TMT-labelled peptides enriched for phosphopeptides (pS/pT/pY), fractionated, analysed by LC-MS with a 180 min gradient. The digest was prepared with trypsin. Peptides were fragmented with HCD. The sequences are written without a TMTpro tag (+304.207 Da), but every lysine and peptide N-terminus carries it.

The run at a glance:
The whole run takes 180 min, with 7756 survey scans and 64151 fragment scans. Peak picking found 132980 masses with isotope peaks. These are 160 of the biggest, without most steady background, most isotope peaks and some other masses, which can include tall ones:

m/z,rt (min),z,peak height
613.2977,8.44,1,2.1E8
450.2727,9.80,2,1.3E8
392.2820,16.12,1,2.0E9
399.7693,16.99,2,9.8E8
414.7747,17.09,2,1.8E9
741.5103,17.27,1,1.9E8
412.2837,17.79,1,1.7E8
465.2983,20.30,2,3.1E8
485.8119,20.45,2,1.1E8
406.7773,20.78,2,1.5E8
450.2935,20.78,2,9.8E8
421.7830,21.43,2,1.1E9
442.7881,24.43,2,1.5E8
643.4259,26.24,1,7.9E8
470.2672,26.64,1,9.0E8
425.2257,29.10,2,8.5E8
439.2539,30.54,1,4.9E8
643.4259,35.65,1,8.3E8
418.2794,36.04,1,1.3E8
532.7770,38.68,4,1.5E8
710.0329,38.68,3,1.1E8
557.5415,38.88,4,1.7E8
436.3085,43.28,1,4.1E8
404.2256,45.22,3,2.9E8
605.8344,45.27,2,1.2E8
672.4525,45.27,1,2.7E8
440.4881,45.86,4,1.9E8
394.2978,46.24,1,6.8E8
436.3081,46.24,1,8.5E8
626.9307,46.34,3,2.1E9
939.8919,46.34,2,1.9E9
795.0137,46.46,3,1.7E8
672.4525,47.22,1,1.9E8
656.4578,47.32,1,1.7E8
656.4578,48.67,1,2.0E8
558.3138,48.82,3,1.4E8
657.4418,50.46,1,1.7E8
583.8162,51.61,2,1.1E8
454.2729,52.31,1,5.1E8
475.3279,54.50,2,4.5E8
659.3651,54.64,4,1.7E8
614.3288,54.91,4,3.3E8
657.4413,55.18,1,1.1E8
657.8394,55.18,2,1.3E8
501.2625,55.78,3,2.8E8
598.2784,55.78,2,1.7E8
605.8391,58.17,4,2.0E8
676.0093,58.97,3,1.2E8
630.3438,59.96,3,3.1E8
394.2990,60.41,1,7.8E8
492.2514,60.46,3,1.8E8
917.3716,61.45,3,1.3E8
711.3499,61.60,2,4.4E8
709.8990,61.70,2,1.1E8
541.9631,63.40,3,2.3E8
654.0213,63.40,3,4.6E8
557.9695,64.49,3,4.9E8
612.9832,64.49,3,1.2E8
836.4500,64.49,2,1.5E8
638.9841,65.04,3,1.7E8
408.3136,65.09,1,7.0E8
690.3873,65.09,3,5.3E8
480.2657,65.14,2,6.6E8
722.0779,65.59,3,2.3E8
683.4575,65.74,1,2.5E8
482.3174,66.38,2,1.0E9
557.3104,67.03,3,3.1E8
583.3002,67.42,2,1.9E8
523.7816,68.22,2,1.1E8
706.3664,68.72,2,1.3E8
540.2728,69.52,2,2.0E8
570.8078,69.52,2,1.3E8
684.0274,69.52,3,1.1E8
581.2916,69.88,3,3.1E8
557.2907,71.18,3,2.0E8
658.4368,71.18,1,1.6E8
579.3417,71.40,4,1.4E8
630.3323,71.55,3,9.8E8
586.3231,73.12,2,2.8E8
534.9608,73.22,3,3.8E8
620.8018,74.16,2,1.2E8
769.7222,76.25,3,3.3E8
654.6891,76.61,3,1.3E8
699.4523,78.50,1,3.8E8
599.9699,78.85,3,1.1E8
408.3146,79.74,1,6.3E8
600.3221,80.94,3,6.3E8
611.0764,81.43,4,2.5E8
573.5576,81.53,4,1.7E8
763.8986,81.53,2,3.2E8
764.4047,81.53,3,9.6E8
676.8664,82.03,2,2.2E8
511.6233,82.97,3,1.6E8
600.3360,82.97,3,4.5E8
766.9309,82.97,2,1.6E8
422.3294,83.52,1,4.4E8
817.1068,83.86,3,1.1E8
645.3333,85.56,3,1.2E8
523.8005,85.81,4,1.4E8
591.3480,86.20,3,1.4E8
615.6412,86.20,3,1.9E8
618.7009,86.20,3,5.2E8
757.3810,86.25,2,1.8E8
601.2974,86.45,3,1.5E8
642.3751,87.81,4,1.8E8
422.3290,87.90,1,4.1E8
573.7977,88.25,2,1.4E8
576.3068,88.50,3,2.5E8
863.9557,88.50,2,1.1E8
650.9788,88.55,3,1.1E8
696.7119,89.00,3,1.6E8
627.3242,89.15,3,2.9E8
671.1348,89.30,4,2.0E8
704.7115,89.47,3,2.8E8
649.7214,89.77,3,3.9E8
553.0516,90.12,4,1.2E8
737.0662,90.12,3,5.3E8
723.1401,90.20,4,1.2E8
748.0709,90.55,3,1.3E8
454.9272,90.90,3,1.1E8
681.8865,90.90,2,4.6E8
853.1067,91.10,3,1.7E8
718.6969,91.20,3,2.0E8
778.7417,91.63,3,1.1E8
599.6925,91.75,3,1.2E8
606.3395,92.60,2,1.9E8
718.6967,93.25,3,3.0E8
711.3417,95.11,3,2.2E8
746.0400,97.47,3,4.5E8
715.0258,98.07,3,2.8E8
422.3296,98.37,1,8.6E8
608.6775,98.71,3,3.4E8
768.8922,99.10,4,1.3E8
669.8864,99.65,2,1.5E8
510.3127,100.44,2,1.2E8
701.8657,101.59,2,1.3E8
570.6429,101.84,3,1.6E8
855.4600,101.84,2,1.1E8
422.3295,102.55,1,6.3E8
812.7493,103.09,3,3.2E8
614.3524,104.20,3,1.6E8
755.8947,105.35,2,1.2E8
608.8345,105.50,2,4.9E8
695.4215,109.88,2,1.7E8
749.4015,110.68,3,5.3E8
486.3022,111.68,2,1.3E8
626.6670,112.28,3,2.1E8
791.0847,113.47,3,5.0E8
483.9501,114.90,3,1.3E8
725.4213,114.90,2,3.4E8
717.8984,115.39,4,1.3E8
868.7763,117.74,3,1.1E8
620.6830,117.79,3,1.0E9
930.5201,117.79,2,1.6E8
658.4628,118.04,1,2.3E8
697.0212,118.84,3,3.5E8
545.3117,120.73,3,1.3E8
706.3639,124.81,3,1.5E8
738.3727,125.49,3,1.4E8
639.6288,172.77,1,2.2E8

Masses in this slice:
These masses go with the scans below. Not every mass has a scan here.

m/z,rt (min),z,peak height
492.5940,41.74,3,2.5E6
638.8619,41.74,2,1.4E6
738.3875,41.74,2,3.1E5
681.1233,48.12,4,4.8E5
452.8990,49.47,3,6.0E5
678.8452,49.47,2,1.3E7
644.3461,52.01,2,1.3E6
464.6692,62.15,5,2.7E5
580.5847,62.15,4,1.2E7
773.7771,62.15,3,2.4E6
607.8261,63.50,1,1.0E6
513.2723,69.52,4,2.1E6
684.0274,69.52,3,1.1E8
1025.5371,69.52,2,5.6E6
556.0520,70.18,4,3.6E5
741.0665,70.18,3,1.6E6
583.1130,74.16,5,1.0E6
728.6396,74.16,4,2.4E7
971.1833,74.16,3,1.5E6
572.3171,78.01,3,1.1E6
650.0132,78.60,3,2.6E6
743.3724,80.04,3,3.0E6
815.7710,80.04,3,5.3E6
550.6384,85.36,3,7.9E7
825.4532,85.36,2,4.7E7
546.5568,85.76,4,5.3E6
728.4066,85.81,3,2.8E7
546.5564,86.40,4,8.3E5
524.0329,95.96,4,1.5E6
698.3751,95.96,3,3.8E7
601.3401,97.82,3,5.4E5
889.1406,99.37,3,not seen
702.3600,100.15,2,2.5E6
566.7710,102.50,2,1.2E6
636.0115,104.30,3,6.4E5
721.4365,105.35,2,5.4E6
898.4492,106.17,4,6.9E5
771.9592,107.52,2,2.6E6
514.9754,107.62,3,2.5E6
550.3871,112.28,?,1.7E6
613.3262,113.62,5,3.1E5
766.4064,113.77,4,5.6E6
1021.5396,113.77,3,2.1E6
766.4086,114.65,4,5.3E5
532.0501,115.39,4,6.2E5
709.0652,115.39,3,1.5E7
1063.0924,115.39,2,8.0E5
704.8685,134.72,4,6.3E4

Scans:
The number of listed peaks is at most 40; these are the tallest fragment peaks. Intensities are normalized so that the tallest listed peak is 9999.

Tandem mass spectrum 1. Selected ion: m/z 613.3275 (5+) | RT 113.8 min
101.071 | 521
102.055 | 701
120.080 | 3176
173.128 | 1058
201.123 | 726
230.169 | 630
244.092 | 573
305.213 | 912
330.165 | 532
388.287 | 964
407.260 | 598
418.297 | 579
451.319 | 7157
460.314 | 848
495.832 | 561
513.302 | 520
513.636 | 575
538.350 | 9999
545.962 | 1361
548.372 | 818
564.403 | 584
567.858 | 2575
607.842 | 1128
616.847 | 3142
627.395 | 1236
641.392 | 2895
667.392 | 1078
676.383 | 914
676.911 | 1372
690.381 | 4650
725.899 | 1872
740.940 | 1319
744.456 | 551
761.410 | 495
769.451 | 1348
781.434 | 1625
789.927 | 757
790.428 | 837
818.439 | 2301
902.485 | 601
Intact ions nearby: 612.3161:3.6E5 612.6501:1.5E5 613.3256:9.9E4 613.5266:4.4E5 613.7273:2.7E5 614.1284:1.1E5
Best hit: KLS[+79.9663]ASGFAQGVSIEAM[+15.9949]NESK, high, 95%
Fragment ions:
mz,ion
101.071,immonium Q
102.055,immonium E
120.080,immonium F
173.128,int(SI-CO)
201.123,int(SI)
244.092,int(NE)
305.213,cleaved tag
330.165,int(SIE)
451.319,y1
460.314,b3-H3PO4++
495.832,b4-H3PO4++
538.350,y2
567.858,b6-H3PO4++
607.842,b6-H2O++
616.847,b6++
641.392,b7-H3PO4++
667.392,y3
676.911,b8-H3PO4++
690.381,b7++
725.899,b8++
740.940,b9-H3PO4++
769.451,b10-H3PO4++
781.434,y4
789.927,b9++
790.428,b9++ iso1
818.439,b10++
902.485,b12-H2O++

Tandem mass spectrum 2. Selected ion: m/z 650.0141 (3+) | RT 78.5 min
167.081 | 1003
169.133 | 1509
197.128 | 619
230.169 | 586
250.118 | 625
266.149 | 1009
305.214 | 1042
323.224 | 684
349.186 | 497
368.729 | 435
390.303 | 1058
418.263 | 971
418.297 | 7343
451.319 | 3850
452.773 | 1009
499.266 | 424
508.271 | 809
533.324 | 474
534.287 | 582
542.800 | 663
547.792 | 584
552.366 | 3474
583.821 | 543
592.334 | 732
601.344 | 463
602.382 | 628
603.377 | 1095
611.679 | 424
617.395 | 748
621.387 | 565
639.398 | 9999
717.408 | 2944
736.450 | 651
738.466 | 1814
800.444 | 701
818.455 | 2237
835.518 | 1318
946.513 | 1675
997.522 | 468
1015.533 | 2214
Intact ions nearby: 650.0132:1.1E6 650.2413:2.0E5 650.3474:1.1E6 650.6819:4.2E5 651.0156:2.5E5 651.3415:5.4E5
Best hit: IPSDTQS[+79.9663]PVSTK, very high, 99%
Fragment ions:
mz,ion
169.133,int(PV-CO)
197.128,int(PV)
305.214,cleaved tag
390.303,a1
418.263,y5++
418.297,b1
451.319,y1
452.773,y6-H3PO4++
552.366,y2
602.382,b3
621.387,y3-H2O
639.398,y3
717.408,b4
738.466,y4
800.444,b5-H2O
818.455,b5
835.518,y5
946.513,b6
1015.533,b7-H3PO4

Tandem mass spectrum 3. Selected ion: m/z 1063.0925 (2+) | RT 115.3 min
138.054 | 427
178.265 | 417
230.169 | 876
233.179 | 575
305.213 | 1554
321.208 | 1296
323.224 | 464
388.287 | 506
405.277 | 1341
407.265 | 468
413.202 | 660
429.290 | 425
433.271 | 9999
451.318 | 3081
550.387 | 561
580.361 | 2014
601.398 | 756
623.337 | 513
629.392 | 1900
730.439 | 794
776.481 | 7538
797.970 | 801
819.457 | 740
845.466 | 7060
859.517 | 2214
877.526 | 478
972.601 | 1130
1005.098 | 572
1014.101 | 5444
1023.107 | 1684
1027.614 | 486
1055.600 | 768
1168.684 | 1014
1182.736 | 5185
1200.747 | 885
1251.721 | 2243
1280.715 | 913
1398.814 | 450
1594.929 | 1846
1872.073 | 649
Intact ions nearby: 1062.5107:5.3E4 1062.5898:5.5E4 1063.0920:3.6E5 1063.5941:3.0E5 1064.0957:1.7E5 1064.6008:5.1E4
Best hit: QPVTDPLLT[+79.9663]PVEK, very high, 99%
Fragment ions:
mz,ion
305.213,cleaved tag
405.277,a1
413.202,int(PVTD)
433.271,b1
451.318,y1
580.361,y2
601.398,a3
623.337,int(PVTDPL)
629.392,b3
730.439,b4
776.481,y4
797.970,y12-H3PO4++
845.466,b5
859.517,y5-H3PO4
972.601,y6-H3PO4
1014.101,p-H3PO4++
1055.600,b7
1168.684,b8
1182.736,y8-H3PO4
1251.721,b9-H3PO4
1280.715,y8
1398.814,y10-H3PO4
1594.929,y12-H3PO4

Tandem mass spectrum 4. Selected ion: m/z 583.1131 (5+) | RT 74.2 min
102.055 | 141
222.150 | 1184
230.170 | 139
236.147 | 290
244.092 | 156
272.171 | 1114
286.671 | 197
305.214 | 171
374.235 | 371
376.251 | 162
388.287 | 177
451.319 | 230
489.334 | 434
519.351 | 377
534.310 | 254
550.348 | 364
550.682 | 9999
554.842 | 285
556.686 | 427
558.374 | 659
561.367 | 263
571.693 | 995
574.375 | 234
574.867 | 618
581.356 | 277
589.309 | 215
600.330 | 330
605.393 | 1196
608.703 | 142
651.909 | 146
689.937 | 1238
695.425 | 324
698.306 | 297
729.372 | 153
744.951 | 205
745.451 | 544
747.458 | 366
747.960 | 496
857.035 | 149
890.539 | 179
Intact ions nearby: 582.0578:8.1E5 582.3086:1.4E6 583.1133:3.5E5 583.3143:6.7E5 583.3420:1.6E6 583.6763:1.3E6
Best hit: S[+79.9663]PEEDQEPIISHQKPGK, very high, 98%
Fragment ions:
mz,ion
102.055,immonium E
305.214,cleaved tag
451.319,y1
519.351,y4++
571.693,y10+++
574.867,y5-NH3++
600.330,b3-H3PO4
605.393,y3
651.909,y6++
695.425,y7++
698.306,b3
729.372,b4-H3PO4
857.035,y10++

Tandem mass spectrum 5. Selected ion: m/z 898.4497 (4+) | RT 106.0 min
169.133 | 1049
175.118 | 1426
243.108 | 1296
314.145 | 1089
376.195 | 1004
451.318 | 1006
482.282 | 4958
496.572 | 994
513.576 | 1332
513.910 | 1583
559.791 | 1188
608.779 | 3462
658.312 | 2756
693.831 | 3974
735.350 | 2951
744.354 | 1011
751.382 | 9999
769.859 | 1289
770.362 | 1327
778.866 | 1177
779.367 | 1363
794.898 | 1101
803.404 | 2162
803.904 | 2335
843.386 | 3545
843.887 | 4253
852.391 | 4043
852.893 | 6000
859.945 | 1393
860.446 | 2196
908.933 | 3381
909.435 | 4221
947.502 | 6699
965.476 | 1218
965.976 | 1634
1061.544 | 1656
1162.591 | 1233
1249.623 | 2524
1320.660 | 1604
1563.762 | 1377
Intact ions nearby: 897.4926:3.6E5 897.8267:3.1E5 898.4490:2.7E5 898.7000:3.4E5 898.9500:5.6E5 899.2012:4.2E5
Best hit: RTS[+79.9663]AETADVATSELLVNQASTNPVPGDGLHR, low, 40%; RTSAET[+79.9663]ADVATSELLVNQASTNPVPGDGLHR, very low, 35%; RT[+79.9663]SAETADVATSELLVNQASTNPVPGDGLHR, very low, 15%
Fragment ions for the first candidate:
mz,ion
175.118,y1
243.108,int(NQ)
314.145,int(NQA)
376.195,y7++
482.282,y4
559.791,b8-H3PO4++
608.779,b8++
658.312,b9++
693.831,b10++
735.350,b11-H2O++
744.354,b11++
751.382,y7
778.866,b12-H2O++
779.367,b12-H2O++ iso1
803.404,b13-H3PO4++
803.904,b13-H3PO4++ iso1
843.386,b13-H2O++
843.887,b13-H2O++ iso1
852.391,b13++
852.893,b13++ iso1
859.945,b14-H3PO4++
860.446,b14-H3PO4++ iso1
908.933,b14++
909.435,b14++ iso1
947.502,y9
965.476,b15++
965.976,b15++ iso1
1061.544,y10
1162.591,y11
1249.623,y12
1320.660,y13

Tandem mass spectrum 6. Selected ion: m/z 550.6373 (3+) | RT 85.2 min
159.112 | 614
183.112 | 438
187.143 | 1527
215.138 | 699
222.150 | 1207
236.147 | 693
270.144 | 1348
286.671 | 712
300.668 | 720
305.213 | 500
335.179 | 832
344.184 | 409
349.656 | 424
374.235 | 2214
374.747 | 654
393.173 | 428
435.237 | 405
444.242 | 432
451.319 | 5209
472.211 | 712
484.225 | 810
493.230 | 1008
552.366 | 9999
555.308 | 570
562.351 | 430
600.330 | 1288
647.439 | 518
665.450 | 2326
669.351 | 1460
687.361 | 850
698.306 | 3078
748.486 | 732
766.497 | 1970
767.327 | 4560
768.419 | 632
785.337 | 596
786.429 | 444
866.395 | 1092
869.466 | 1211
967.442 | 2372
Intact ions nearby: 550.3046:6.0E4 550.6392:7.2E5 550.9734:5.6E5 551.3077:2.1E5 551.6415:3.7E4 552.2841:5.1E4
Best hit: S[+79.9663]PESVTLTK, very high, 99%
Fragment ions:
mz,ion
187.143,int(TL-CO)
215.138,int(TL)
305.213,cleaved tag
374.747,y4-H2O++
451.319,y1
472.211,b1
552.366,y2
600.330,b3-H3PO4
647.439,y3-H2O
665.450,y3
687.361,b4-H3PO4
698.306,b3
748.486,y4-H2O
766.497,y4
767.327,b4-H2O
785.337,b4
786.429,b5-H3PO4
866.395,b5-H2O
967.442,b6-H2O

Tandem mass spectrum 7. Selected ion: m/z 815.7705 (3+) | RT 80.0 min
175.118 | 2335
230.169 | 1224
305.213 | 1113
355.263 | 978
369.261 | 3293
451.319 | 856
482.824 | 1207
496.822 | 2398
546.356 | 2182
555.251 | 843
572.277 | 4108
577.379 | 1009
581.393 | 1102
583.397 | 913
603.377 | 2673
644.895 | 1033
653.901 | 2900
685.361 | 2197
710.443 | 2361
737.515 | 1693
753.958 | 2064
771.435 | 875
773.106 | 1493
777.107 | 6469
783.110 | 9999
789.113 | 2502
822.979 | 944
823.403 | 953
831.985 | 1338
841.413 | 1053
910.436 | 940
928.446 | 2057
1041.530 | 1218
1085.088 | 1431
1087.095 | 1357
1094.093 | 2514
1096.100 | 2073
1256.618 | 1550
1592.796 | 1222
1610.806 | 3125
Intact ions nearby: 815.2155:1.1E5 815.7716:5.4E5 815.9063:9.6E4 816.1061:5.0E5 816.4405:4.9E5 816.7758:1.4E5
Best hit: KPSAVNTLSSS[+79.9663]LPQGDR, moderate, 80%; KPSAVNTLSS[+79.9663]SLPQGDR, very low, 15%
Fragment ions for the first candidate:
mz,ion
175.118,y1
305.213,cleaved tag
369.261,b1++
496.822,b4++
546.356,b5++
555.251,y5-NH3
572.277,y5
603.377,b6++
644.895,b7-H2O++
653.901,b7++
685.361,y6
710.443,b8++
737.515,b1
753.958,b9++
783.110,p-H3PO4+++
831.985,b11-H3PO4++
841.413,y8-H3PO4
928.446,y9-H3PO4
1041.530,y10-H3PO4
1256.618,y12-H3PO4
1610.806,y16-H3PO4

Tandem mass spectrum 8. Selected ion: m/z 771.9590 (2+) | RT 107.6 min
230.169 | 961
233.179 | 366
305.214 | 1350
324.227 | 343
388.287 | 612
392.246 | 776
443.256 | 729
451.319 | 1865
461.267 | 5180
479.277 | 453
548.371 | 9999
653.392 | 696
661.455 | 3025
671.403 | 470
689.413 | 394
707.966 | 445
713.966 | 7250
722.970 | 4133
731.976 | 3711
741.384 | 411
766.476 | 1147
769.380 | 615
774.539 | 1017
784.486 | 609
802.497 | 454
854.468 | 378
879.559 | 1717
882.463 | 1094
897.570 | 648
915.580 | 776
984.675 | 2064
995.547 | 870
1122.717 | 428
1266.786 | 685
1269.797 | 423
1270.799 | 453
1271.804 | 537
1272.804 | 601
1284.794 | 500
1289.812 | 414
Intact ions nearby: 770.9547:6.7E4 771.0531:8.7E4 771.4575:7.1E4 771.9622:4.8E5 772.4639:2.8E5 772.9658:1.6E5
Best hit: SS[+79.9663]PIILPK, very high, 98%
Fragment ions:
mz,ion
305.214,cleaved tag
324.227,int(PII)
392.246,b1
451.319,y1
461.267,b2-H3PO4
548.371,y2
661.455,y3
671.403,b4-H3PO4
722.970,p-H3PO4++
741.384,a4
769.380,b4
774.539,y4
784.486,b5-H3PO4
854.468,a5
882.463,b5
897.570,b6-H3PO4
984.675,y6
995.547,b6

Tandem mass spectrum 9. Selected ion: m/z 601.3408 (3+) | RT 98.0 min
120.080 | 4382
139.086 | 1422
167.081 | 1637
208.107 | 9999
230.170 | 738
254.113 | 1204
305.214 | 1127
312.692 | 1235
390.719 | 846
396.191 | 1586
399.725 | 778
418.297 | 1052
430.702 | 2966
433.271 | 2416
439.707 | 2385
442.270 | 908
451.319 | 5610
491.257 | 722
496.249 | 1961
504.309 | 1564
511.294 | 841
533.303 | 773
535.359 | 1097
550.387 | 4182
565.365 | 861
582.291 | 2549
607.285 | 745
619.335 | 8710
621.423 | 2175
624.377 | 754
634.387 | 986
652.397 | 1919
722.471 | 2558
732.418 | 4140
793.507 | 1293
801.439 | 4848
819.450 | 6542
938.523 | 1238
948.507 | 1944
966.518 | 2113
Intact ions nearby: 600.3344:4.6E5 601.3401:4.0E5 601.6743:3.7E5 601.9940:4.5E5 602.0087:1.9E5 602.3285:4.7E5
Best hit: HS[+79.9663]LSSLATAVK, high, 90%
Fragment ions:
mz,ion
305.214,cleaved tag
312.692,b3-H3PO4++
396.191,b4-H2O++
399.725,b5-H3PO4++
439.707,b5-H2O++
442.270,b1
451.319,y1
496.249,b6-H2O++
511.294,b2-H3PO4
550.387,y2
582.291,b8-H2O++
621.423,y3
624.377,b3-H3PO4
722.471,y4
793.507,y5

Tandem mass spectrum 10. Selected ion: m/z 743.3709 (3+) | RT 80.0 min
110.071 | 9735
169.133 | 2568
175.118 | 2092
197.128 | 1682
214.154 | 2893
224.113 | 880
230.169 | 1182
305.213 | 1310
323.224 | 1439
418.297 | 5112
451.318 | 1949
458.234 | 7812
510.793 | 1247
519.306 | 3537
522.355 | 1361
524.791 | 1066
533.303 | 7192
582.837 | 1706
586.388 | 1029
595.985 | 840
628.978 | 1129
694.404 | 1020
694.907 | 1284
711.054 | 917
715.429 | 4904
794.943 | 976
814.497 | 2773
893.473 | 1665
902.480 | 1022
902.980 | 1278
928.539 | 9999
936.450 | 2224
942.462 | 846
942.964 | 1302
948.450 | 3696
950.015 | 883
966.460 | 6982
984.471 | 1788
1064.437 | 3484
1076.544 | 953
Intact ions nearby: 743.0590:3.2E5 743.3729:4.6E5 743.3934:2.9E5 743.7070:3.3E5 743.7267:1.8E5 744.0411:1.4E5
Best hit: LPAEVNHVPSGPST[+79.9663]PADR, moderate, 65%; LPAEVNHVPSGPS[+79.9663]TPADR, very low, 25%; LPAEVNHVPS[+79.9663]GPSTPADR, very low, 10%
Fragment ions for the first candidate:
mz,ion
110.071,immonium H
169.133,int(VP-CO)
175.118,y1
197.128,int(VP)
305.213,cleaved tag
418.297,b1
458.234,y4
524.791,b7-NH3++
533.303,b7++
582.837,b8++
586.388,b3
715.429,b4
814.497,b5
928.539,b6
966.460,y10-H3PO4
1064.437,y10

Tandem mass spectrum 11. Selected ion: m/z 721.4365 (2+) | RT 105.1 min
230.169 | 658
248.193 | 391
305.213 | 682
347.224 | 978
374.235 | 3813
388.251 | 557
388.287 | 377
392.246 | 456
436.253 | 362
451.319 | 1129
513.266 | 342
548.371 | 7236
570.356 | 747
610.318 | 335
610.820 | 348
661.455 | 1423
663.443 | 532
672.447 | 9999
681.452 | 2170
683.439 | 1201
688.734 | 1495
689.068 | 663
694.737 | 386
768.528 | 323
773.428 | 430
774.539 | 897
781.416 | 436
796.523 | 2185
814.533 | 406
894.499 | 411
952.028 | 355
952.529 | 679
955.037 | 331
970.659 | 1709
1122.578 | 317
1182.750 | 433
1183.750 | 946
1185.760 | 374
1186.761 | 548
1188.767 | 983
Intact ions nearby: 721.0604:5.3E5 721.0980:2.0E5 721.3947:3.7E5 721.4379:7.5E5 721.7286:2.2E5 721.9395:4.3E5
Best hit: S[+79.9663]PVLLPK, very high, 99%
Fragment ions:
mz,ion
305.213,cleaved tag
451.319,y1
548.371,y2
570.356,b3-H3PO4
661.455,y3
672.447,p-H3PO4++
683.439,b4-H3PO4
774.539,y4
781.416,b4
796.523,b5-H3PO4
894.499,b5
970.659,y6

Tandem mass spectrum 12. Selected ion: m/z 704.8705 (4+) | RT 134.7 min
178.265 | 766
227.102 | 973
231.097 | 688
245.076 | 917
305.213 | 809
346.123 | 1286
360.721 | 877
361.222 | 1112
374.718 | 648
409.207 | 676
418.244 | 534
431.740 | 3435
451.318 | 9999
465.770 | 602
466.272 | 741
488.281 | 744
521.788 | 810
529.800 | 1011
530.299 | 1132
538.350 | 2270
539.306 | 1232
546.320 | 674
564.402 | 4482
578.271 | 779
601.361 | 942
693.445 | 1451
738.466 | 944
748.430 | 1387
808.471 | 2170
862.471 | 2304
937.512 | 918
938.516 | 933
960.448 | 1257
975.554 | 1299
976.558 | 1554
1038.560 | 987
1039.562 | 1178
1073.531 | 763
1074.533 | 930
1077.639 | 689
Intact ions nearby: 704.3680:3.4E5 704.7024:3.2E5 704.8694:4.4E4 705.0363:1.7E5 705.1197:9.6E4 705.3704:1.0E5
Best hit: ATS[+79.9663]PSNNVDEVQIPEISLSK, moderate, 70%; AT[+79.9663]SPSNNVDEVQIPEISLSK, very low, 10%; ATSPS[+79.9663]NNVDEVQIPEISLSK, very low, 5%
Fragment ions for the first candidate:
mz,ion
305.213,cleaved tag
361.222,y4-NH3++
451.318,y1
538.350,y2
546.320,b3-H3PO4
738.466,y4
1038.560,y16++
1077.639,y7

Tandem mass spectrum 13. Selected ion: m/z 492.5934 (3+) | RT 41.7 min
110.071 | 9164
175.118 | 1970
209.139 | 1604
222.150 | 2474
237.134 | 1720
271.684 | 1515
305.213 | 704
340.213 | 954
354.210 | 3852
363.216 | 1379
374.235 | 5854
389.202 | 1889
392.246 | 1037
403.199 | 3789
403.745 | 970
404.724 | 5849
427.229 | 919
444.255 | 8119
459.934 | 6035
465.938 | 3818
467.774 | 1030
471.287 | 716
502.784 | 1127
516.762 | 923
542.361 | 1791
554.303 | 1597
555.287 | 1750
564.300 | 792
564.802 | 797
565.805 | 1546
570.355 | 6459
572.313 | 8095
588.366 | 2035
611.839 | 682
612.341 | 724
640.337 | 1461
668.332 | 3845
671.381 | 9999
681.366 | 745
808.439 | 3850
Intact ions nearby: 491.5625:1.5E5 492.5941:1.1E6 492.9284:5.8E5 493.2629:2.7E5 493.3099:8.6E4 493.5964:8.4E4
Best hit: S[+79.9663]PVHVQPTAR, very high, 99%
Fragment ions:
mz,ion
110.071,immonium H
175.118,y1
209.139,int(VH-CO)
237.134,int(VH)
305.213,cleaved tag
354.210,b4-H3PO4++
403.199,b4++
403.745,b5-H3PO4++
404.724,y7++
427.229,y4-NH3
444.255,y4
459.934,p-H3PO4+++
467.774,b6-H3PO4++
471.287,b2-H3PO4
502.784,y9++
516.762,b6++
554.303,y5-H2O
555.287,y5-NH3
570.355,b3-H3PO4
572.313,y5
640.337,a3
668.332,b3
671.381,y6
808.439,y7

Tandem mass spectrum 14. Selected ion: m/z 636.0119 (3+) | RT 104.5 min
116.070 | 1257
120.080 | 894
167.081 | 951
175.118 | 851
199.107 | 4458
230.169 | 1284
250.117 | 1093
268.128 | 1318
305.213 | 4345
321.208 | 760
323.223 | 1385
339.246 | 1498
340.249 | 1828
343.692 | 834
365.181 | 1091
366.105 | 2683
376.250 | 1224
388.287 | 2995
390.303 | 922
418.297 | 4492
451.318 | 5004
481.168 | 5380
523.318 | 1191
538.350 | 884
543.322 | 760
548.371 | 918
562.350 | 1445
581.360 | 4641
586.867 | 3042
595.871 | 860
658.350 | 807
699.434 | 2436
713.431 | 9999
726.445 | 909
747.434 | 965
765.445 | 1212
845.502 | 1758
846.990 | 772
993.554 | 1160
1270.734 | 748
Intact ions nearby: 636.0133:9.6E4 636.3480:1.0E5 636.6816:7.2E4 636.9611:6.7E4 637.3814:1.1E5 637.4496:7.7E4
Best hit: LYPSVEKPST[+79.9663]P, high, 90%; LYPSVEKPS[+79.9663]TP, very low, 10%
Fragment ions for the first candidate:
mz,ion
116.070,y1
199.107,y2-H3PO4
305.213,cleaved tag
366.105,y3-H2O
390.303,a1
418.297,b1
481.168,y4
562.350,int(EK)
581.360,b2
713.431,b7++
747.434,b4-H2O
765.445,b4
845.502,int(PSVEK)
846.990,b10-H3PO4++
993.554,b6

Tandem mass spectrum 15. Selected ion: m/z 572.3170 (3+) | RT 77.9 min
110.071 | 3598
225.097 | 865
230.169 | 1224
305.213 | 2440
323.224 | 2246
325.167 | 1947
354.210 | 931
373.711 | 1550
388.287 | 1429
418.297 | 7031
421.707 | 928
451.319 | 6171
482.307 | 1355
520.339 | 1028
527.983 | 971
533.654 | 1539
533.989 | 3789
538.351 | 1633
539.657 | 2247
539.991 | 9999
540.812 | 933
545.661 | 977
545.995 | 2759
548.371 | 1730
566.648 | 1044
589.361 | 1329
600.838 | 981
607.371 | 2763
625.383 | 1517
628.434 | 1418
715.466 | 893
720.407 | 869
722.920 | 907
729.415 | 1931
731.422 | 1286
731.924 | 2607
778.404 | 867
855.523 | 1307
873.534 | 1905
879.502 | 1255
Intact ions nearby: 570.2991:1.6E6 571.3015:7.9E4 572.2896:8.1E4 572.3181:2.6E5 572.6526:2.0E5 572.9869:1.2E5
Best hit: no confident match

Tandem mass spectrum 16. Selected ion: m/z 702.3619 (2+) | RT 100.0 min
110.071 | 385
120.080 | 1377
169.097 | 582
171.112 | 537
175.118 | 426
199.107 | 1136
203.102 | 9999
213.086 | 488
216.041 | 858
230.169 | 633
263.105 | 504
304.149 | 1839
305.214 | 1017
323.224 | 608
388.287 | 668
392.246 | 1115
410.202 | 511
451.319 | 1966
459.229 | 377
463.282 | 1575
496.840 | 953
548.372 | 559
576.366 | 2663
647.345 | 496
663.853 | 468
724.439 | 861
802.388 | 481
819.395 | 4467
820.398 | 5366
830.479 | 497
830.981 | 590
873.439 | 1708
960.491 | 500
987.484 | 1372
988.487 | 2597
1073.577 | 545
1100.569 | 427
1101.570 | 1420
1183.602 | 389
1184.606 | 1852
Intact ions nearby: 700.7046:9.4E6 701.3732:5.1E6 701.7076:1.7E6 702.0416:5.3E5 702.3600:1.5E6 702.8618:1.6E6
Best hit: SALY[+79.9663]PALTPS, very high, 99%
Fragment ions:
mz,ion
169.097,int(PA)
171.112,int(TP-CO)
199.107,int(TP)
203.102,y2
216.041,immonium Y(ph)
304.149,y3
305.214,cleaved tag
392.246,b1
463.282,b2
548.372,a3
576.366,b3
819.395,b4
987.484,b6
1100.569,b7
1183.602,b8-H2O

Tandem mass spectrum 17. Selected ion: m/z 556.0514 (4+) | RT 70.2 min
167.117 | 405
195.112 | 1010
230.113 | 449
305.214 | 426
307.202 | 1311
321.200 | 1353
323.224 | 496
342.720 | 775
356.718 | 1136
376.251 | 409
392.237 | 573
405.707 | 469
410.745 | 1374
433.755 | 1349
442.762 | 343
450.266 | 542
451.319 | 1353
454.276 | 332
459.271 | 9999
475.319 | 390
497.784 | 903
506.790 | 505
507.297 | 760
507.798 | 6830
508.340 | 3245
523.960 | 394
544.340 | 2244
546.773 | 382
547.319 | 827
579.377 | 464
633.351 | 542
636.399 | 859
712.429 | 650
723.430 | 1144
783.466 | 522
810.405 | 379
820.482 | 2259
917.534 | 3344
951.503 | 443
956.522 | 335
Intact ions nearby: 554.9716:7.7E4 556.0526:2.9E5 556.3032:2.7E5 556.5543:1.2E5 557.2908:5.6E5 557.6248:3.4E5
Best hit: AVS[+79.9663]PAATQPPPPSGAGK, very high, 99%
Fragment ions:
mz,ion
167.117,int(PP-CO)
195.112,int(PP)
230.113,int(TQ)
305.214,cleaved tag
376.251,b1
410.745,y6++
450.266,y7-H2O++
451.319,y1
459.271,y7++
475.319,b2
507.798,y8++
508.340,y2
544.340,b3-H3PO4
547.319,y9-H2O++
579.377,y3
636.399,y4
712.429,b5-H3PO4
723.430,y5
783.466,b6-H3PO4
810.405,b5
820.482,y6
917.534,y7

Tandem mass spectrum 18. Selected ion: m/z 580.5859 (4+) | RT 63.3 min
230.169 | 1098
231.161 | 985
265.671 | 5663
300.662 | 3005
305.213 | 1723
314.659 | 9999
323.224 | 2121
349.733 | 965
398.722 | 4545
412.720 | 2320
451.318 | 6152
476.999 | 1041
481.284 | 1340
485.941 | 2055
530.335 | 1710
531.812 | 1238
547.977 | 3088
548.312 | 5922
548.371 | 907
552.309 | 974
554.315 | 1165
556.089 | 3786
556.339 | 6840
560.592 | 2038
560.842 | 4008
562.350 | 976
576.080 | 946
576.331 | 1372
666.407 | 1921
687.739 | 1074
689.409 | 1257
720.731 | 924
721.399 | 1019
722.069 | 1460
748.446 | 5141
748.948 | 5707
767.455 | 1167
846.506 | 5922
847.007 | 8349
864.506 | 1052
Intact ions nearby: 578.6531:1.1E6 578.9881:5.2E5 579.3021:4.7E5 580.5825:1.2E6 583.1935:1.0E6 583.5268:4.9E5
Best hit: RS[+79.9663]PVPARPLPPTSQK, very high, 99%
Fragment ions:
mz,ion
231.161,b1++
265.671,b2-H3PO4++
305.213,cleaved tag
314.659,b2++
412.720,b4++
451.318,y1
481.284,y6++
485.941,b10+++
530.335,b2-H3PO4
556.089,p-H3PO4++++
556.339,p-H3PO4++++ iso1
562.350,y2-NH3
576.080,p-H2O++++
576.331,p-NH3++++
666.407,y3
748.446,y11++
748.948,y11++ iso1
767.455,y4
846.506,y13++
847.007,y13++ iso1
864.506,y5

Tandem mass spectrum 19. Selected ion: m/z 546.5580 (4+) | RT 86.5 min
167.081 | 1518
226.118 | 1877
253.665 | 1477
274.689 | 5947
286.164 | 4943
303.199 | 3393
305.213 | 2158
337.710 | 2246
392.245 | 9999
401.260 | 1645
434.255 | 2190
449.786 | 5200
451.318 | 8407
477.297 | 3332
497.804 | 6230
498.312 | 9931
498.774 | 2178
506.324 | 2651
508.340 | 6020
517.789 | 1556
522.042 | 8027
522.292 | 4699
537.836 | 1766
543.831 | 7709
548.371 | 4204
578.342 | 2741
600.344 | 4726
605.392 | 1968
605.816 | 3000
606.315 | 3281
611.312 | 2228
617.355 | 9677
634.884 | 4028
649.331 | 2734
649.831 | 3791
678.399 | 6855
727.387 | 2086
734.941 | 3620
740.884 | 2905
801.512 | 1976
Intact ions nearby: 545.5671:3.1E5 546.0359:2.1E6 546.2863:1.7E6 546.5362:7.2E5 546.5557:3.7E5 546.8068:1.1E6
Best hit: SPQLSLS[+79.9663]PRPTSPK, moderate, 75%; SPQLSLSPRPTS[+79.9663]PK, very low, 20%
Fragment ions for the first candidate:
mz,ion
274.689,y2++
305.213,cleaved tag
392.245,b1
451.318,y1
543.831,y7++
548.371,y2
578.342,y8-H3PO4++
617.355,b3
634.884,y9-H3PO4++
678.399,y10-H3PO4++
727.387,y10++
734.941,y11-H3PO4++

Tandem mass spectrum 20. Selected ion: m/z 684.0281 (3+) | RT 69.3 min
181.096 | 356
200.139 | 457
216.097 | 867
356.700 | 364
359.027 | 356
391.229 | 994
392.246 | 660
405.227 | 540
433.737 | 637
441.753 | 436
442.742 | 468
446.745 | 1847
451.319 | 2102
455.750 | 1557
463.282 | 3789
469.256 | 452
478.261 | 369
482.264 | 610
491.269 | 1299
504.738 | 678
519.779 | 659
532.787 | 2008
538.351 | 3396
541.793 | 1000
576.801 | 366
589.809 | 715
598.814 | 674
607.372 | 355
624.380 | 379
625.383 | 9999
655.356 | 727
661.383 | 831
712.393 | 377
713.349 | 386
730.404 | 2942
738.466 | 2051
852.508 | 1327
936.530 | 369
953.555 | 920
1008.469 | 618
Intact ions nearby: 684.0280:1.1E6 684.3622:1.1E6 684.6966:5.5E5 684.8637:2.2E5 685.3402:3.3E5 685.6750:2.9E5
Best hit: SAPTS[+79.9663]PTATNISSK, very high, 98%
Fragment ions:
mz,ion
216.097,int(TN)
392.246,b1
451.319,y1
463.282,b2
538.351,y2
607.372,y3-H2O
625.383,y3
661.383,b4
730.404,b5-H3PO4
738.466,y4
852.508,y5
936.530,y6-NH3
953.555,y6
1008.469,b7-H2O

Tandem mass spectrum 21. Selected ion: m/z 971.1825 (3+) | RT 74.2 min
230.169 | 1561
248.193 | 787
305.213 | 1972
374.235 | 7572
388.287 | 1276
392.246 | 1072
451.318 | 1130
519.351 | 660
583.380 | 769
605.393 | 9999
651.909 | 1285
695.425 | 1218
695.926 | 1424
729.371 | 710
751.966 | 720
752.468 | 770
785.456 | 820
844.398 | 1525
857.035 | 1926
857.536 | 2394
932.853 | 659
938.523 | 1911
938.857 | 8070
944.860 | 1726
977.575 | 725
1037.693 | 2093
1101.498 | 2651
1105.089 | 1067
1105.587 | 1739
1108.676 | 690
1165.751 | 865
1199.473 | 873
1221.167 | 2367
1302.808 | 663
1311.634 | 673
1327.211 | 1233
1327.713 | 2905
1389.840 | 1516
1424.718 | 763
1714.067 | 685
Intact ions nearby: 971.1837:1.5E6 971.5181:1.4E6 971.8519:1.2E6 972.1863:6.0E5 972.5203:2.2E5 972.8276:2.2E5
The same neutral mass as scan 4, at another charge and at about the same time. The peaks in common include that scan's y1, y3, y4++, y6++, y7++ and y10++.
Best hit: S[+79.9663]PEEDQEPIISHQKPGK, high, 85%
Fragment ions:
mz,ion
305.213,cleaved tag
451.318,y1
519.351,y4++
583.380,y5++
605.393,y3
651.909,y6++
695.425,y7++
695.926,y7++ iso1
729.371,b4-H3PO4
751.966,y8++
752.468,y8++ iso1
785.456,int(SHQK)
844.398,b5-H3PO4
857.035,y10++
857.536,y10++ iso1
938.523,p-H3PO4+++
1037.693,y4
1101.498,b7-H3PO4
1105.089,b14-H3PO4++
1105.587,b14-H3PO4++ iso1
1165.751,y5
1199.473,b7
1302.808,y6
1311.634,b9-H3PO4
1389.840,y7
1424.718,b10-H3PO4

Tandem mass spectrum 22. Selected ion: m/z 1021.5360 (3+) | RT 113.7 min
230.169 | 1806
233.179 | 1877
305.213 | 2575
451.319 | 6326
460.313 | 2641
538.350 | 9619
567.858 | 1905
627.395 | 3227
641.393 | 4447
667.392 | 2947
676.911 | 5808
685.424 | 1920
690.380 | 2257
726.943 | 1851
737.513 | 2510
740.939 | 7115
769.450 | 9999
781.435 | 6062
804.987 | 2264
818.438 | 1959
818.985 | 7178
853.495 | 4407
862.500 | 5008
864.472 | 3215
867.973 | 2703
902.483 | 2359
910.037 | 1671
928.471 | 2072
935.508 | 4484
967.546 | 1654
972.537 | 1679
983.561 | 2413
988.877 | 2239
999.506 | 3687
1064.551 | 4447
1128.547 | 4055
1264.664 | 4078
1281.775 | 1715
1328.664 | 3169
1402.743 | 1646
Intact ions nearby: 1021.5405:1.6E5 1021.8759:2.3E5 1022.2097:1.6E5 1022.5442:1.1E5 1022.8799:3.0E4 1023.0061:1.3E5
The same neutral mass as scan 1, in a different charge state and at about the same time. Shared peaks include scan 1's b7++, b10++, y1, y2, y3 and y4.
Best hit: KLS[+79.9663]ASGFAQGVSIEAM[+15.9949]NESK, high, 90%; KLSAS[+79.9663]GFAQGVSIEAM[+15.9949]NESK, very low, 10%
Fragment ions for the first candidate:
mz,ion
305.213,cleaved tag
451.319,y1
460.313,b3-H3PO4++
538.350,y2
567.858,b6-H3PO4++
641.393,b7-H3PO4++
667.392,y3
676.911,b8-H3PO4++
690.380,b7++
737.513,b1
740.939,b9-H3PO4++
769.450,b10-H3PO4++
781.435,y4
818.438,b10++
818.985,b11-H3PO4++
862.500,b12-H3PO4++
864.472,y5-CH4SO
867.973,b11++
902.483,b12-H2O++
928.471,y5
935.508,y6-CH4SO
983.561,b14-H3PO4++
988.877,p-H3PO4+++
999.506,y6
1064.551,y7-CH4SO
1128.547,y7
1264.664,y9-CH4SO
1281.775,b7-H3PO4
1328.664,y9

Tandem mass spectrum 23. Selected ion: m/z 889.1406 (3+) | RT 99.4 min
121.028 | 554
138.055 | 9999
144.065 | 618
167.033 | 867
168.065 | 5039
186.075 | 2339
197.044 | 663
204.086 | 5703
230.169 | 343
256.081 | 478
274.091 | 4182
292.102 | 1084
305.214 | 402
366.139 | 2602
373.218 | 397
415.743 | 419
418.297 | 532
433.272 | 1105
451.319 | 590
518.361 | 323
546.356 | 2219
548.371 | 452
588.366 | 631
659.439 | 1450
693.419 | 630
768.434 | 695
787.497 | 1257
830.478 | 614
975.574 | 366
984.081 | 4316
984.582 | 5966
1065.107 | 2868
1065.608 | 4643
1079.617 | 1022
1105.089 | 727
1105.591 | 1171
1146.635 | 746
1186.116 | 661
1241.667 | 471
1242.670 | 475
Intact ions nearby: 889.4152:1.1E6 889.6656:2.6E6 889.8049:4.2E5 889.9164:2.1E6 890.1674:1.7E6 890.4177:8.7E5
Best hit: ITS[+79.9663]PVLVGEENNVVHNQK, low, 55%; IT[+79.9663]SPVLVGEENNVVHNQK, very low, 5%
Fragment ions for the first candidate:
mz,ion
305.214,cleaved tag
415.743,y4++
418.297,b1
451.319,y1
588.366,b3-H3PO4
693.419,y3
830.478,y4

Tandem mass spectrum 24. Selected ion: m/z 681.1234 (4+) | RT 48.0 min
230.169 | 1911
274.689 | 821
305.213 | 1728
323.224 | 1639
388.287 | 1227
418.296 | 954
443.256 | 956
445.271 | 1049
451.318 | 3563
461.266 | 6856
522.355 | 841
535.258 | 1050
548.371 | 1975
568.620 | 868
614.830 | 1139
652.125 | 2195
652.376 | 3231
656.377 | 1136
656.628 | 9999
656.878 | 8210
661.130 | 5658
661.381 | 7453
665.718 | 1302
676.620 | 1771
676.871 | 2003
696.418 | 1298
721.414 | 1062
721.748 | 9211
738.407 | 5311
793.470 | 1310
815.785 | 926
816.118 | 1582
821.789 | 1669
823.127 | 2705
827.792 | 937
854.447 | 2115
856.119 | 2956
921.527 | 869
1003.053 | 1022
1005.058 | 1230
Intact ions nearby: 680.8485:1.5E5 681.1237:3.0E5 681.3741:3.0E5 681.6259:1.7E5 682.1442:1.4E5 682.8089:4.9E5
Best hit: SS[+79.9663]PASKPGSTPSRPSSAK, moderate, 70%; S[+79.9663]SPASKPGSTPSRPSSAK, very low, 10%
Fragment ions for the first candidate:
mz,ion
305.213,cleaved tag
451.318,y1
461.266,b2-H3PO4
522.355,y2
614.830,b6-H2O++
656.628,p-H3PO4++++
656.878,p-H3PO4++++ iso1
665.718,y14+++
676.620,p-H2O++++
676.871,p-NH3++++
696.418,y4
721.748,y16+++
738.407,y12++
793.470,y5

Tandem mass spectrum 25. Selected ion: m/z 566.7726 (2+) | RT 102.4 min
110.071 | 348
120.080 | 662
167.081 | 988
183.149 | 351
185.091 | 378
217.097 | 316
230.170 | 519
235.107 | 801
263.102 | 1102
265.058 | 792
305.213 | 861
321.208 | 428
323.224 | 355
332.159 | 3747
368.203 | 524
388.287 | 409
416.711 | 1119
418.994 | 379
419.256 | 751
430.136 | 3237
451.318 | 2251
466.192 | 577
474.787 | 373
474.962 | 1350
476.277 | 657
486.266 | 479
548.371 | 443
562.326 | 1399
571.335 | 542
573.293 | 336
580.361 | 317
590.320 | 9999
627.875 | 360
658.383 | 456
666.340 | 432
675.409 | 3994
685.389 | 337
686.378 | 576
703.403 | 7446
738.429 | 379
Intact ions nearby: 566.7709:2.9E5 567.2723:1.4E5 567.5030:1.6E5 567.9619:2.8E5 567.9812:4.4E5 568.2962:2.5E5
Best hit: NGNLPS[+79.9663]F, very high, 98%
Fragment ions:
mz,ion
120.080,immonium F
235.107,y2-H3PO4
265.058,int(PS[+79.9663])
305.213,cleaved tag
332.159,y3-H3PO4
419.256,b1
430.136,y3
476.277,b2
562.326,a3
573.293,b3-NH3
590.320,b3
675.409,a4
685.389,b4-H2O
686.378,b4-NH3
703.403,b4

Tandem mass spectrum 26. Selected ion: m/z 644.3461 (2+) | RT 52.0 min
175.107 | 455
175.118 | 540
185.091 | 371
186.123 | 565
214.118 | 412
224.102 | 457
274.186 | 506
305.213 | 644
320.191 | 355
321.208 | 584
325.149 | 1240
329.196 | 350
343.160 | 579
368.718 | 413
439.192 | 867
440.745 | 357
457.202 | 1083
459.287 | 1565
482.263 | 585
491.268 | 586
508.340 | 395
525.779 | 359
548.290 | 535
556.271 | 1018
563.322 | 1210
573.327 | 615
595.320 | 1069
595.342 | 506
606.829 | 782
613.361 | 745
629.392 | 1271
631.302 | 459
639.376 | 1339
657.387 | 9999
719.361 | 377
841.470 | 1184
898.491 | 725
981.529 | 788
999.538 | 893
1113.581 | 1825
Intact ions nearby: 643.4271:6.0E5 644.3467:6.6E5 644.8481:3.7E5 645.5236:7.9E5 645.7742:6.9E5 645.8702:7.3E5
Best hit: PGPTPSGTNVG, very high, 99%
Fragment ions:
mz,ion
175.107,y2
185.091,int(PS)
186.123,int(NV-CO)
214.118,int(NV)
305.213,cleaved tag
343.160,int(TPSG)
457.202,int(PSGTN)
459.287,b2
556.271,int(PSGTNV)
629.392,a4
631.302,y7
639.376,b4-H2O
657.387,b4
841.470,b6
898.491,b7
981.529,b8-H2O
999.538,b8
1113.581,b9

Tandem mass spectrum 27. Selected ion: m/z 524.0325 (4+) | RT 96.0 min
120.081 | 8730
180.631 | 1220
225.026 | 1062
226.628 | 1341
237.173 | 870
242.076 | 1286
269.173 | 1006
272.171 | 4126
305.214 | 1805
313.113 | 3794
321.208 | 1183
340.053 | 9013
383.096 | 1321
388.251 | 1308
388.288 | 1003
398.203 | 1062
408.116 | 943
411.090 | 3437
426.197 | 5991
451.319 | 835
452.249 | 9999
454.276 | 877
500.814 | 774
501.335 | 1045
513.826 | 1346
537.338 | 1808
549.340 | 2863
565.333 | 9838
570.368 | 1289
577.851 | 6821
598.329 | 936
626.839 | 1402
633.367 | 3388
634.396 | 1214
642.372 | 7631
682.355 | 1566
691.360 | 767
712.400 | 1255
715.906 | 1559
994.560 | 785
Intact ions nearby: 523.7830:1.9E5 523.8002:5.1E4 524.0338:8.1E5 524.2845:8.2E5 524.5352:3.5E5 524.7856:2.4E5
Best hit: M[+15.9949]IFEGPNKLS[+79.9663]PR, high, 95%
Fragment ions:
mz,ion
120.081,immonium F
272.171,y2
305.214,cleaved tag
452.249,b1
454.276,y4-H3PO4
500.814,y6-H3PO4++
501.335,b2-CH4SO
537.338,a2
549.340,y7-H3PO4++
565.333,b2
577.851,y8-H3PO4++
598.329,y7++
626.839,y8++
642.372,y9-H3PO4++
682.355,y9-H2O++
691.360,y9++
712.400,b3
715.906,y10-H3PO4++

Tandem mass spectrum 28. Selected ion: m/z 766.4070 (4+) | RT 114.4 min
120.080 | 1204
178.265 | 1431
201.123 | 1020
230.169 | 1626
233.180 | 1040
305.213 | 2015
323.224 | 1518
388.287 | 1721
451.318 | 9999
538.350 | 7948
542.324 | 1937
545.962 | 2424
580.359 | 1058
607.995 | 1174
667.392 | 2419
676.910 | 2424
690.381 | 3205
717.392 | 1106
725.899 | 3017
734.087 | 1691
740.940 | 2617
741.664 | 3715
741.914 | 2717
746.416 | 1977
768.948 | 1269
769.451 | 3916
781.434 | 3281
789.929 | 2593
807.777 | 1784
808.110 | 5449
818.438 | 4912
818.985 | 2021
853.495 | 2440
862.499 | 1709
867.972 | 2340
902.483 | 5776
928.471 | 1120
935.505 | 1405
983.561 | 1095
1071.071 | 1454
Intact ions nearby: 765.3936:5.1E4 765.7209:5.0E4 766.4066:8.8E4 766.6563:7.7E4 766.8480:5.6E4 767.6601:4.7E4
Same neutral mass as scan 1, at another charge. A modification may sit on another residue here, which would move the fragments between the two sites. Recurring here: that scan's b7++, b8++, b9++, b10++, y1, y2, y3 and y4.
Best hit: KLSAS[+79.9663]GFAQGVSIEAM[+15.9949]NESK, low, 55%; KLS[+79.9663]ASGFAQGVSIEAM[+15.9949]NESK, low, 40%
Fragment ions for the first candidate:
mz,ion
120.080,immonium F
201.123,int(LS)
305.213,cleaved tag
451.318,y1
538.350,y2
667.392,y3
676.910,b8-H3PO4++
690.381,b7++
717.392,b8-NH3++
725.899,b8++
740.940,b9-H3PO4++
741.914,p-H3PO4++++
769.451,b10-H3PO4++
781.434,y4
789.929,b9++
818.438,b10++
818.985,b11-H3PO4++
862.499,b12-H3PO4++
867.972,b11++
902.483,b12-H2O++
928.471,y5
935.505,y6-CH4SO
983.561,b14-H3PO4++

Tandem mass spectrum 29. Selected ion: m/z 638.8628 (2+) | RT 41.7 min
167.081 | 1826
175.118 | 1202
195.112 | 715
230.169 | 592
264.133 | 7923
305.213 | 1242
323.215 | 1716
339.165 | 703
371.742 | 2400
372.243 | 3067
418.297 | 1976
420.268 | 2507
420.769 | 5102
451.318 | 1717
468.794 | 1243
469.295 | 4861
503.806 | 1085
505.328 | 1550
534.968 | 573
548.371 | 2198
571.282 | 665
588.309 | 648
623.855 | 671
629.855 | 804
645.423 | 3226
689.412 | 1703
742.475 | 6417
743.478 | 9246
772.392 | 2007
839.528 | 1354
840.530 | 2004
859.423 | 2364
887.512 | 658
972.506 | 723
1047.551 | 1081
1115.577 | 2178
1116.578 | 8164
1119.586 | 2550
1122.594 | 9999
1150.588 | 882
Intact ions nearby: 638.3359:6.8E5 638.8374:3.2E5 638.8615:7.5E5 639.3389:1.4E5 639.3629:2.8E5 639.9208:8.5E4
Best hit: LSPSPTSQR, high, 90%
Fragment ions:
mz,ion
175.118,y1
305.213,cleaved tag
418.297,b1
505.328,b2
571.282,y5-NH3
588.309,y5
629.855,p-H2O++
689.412,b4
772.392,y7
859.423,y8
887.512,b6

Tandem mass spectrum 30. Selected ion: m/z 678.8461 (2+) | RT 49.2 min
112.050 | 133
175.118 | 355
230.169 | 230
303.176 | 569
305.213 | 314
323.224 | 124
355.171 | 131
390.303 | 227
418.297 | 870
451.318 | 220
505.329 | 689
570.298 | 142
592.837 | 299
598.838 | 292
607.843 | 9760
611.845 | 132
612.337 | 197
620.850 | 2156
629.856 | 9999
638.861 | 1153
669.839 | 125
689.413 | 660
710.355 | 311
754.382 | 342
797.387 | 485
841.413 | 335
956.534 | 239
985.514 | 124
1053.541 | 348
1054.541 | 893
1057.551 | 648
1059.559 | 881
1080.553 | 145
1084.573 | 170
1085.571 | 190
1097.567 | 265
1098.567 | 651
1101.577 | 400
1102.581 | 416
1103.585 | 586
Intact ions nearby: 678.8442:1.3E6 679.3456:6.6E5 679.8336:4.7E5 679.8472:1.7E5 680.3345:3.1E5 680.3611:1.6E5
Against scan 29, this peptide measures about 79.97 Da heavier. Recurring here: that scan's b1, b2, b4 and y1.
Best hit: LSPSPTS[+79.9663]QR, moderate, 65%; LSPSPT[+79.9663]SQR, very low, 20%
Fragment ions for the first candidate:
mz,ion
175.118,y1
303.176,y2
305.213,cleaved tag
390.303,a1
418.297,b1
505.329,b2
570.298,y5-H3PO4
629.856,p-H3PO4++
669.839,p-H2O++
689.413,b4
754.382,y7-H3PO4
841.413,y8-H3PO4
956.534,b7-H3PO4

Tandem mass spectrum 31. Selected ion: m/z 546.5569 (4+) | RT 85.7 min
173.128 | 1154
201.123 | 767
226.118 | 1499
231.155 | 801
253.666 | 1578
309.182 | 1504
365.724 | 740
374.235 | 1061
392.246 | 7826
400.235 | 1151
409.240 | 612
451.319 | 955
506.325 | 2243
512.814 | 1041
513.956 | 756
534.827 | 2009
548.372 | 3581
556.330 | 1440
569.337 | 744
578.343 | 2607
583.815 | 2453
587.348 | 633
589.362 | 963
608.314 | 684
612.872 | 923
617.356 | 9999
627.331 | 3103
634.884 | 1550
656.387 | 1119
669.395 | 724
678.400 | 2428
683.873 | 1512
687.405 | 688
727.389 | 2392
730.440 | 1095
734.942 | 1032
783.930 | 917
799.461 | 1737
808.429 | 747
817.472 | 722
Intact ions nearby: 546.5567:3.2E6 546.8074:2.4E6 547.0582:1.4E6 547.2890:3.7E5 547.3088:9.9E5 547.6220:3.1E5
Best hit: SPQLSLSPRPTS[+79.9663]PK, high, 90%; SPQLSLSPRPT[+79.9663]SPK, very low, 5%
Fragment ions for the first candidate:
mz,ion
173.128,int(LS-CO)
201.123,int(LS)
226.118,int(PQ)
392.246,b1
451.319,y1
534.827,y7-H3PO4++
548.372,y2
578.343,y8-H3PO4++
583.815,y7++
589.362,a3
617.356,b3
627.331,y8++
634.884,y9-H3PO4++
678.400,y10-H3PO4++
683.873,y9++
727.389,y10++
730.440,b4
734.942,y11-H3PO4++
783.930,y11++
799.461,b5-H2O
817.472,b5

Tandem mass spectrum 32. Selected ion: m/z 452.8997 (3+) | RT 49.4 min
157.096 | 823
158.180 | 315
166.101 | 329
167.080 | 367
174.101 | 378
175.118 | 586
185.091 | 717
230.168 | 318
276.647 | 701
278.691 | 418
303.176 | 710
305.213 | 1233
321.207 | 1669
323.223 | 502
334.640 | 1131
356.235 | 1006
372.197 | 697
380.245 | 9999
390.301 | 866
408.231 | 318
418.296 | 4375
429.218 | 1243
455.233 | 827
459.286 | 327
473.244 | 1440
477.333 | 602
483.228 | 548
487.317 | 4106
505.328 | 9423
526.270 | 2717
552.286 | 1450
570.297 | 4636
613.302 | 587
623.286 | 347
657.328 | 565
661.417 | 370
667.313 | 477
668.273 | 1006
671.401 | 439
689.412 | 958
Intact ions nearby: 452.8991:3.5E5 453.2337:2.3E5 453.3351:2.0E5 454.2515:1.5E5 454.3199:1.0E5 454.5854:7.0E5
Compared with scan 29, the neutral mass is about 79.97 Da heavier. The peaks in common include that scan's b1, b2, b4 and y1. Moved by the same mass: that scan's y5 to 668.273.
Best hit: LSPSPTS[+79.9663]QR, high, 85%; LSPSPT[+79.9663]SQR, very low, 10%
Fragment ions for the first candidate:
mz,ion
157.096,int(SP-CO)
167.080,int(SP-H2O)
175.118,y1
185.091,int(SP)
303.176,y2
305.213,cleaved tag
334.640,y5++
372.197,y3-H3PO4
390.301,a1
418.296,b1
473.244,y4-H3PO4
477.333,a2
487.317,b2-H2O
505.328,b2
570.297,y5-H3PO4
657.328,y6-H3PO4
661.417,a4
668.273,y5
671.401,b4-H2O
689.412,b4

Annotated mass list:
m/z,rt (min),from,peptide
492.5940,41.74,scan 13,S[+79.9663]PVHVQPTAR
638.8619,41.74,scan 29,LSPSPTSQR
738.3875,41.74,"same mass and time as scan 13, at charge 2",S[+79.9663]PVHVQPTAR
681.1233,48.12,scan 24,SS[+79.9663]PASKPGSTPSRPSSAK (site uncertain)
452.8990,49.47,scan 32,LSPSPTS[+79.9663]QR (site uncertain)
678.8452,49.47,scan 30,LSPSPTS[+79.9663]QR (uncertain)
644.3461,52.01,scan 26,PGPTPSGTNVG
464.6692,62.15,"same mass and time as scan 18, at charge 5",RS[+79.9663]PVPARPLPPTSQK
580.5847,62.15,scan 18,RS[+79.9663]PVPARPLPPTSQK
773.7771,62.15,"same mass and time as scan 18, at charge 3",RS[+79.9663]PVPARPLPPTSQK
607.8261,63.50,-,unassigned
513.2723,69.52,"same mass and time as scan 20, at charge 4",SAPTS[+79.9663]PTATNISSK
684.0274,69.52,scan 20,SAPTS[+79.9663]PTATNISSK
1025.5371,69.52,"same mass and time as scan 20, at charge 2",SAPTS[+79.9663]PTATNISSK
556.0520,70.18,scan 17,AVS[+79.9663]PAATQPPPPSGAGK
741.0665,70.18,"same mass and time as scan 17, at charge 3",AVS[+79.9663]PAATQPPPPSGAGK
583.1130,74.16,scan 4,S[+79.9663]PEEDQEPIISHQKPGK
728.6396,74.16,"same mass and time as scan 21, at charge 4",S[+79.9663]PEEDQEPIISHQKPGK
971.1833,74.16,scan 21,S[+79.9663]PEEDQEPIISHQKPGK
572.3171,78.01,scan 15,unassigned
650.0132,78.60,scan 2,IPSDTQS[+79.9663]PVSTK
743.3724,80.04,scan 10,LPAEVNHVPSGPST[+79.9663]PADR (site uncertain)
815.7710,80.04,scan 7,KPSAVNTLSSS[+79.9663]LPQGDR (site uncertain)
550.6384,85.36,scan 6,S[+79.9663]PESVTLTK
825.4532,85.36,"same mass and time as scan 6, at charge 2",S[+79.9663]PESVTLTK
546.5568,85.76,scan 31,SPQLSLSPRPTS[+79.9663]PK (site uncertain)
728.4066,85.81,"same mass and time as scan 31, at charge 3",SPQLSLSPRPTS[+79.9663]PK (site uncertain)
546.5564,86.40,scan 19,SPQLSLS[+79.9663]PRPTSPK (site uncertain)
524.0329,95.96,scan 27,M[+15.9949]IFEGPNKLS[+79.9663]PR
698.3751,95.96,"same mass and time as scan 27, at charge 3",M[+15.9949]IFEGPNKLS[+79.9663]PR
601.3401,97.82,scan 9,HS[+79.9663]LSSLATAVK
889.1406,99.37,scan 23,ITS[+79.9663]PVLVGEENNVVHNQK (uncertain)
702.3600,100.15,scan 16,SALY[+79.9663]PALTPS
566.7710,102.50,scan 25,NGNLPS[+79.9663]F
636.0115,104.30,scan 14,LYPSVEKPST[+79.9663]P (site uncertain)
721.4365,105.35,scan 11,S[+79.9663]PVLLPK
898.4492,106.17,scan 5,RTS[+79.9663]AETADVATSELLVNQASTNPVPGDGLHR (site uncertain)
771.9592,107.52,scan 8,SS[+79.9663]PIILPK
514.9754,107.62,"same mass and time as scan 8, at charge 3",SS[+79.9663]PIILPK
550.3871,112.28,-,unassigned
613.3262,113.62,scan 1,KLS[+79.9663]ASGFAQGVSIEAM[+15.9949]NESK
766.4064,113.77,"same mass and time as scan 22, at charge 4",KLS[+79.9663]ASGFAQGVSIEAM[+15.9949]NESK (site uncertain)
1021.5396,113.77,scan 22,KLS[+79.9663]ASGFAQGVSIEAM[+15.9949]NESK (site uncertain)
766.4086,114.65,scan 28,KLSAS[+79.9663]GFAQGVSIEAM[+15.9949]NESK (site uncertain)
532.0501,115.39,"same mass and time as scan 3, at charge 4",QPVTDPLLT[+79.9663]PVEK
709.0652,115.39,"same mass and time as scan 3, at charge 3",QPVTDPLLT[+79.9663]PVEK
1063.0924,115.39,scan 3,QPVTDPLLT[+79.9663]PVEK
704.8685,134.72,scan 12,ATS[+79.9663]PSNNVDEVQIPEISLSK (site uncertain)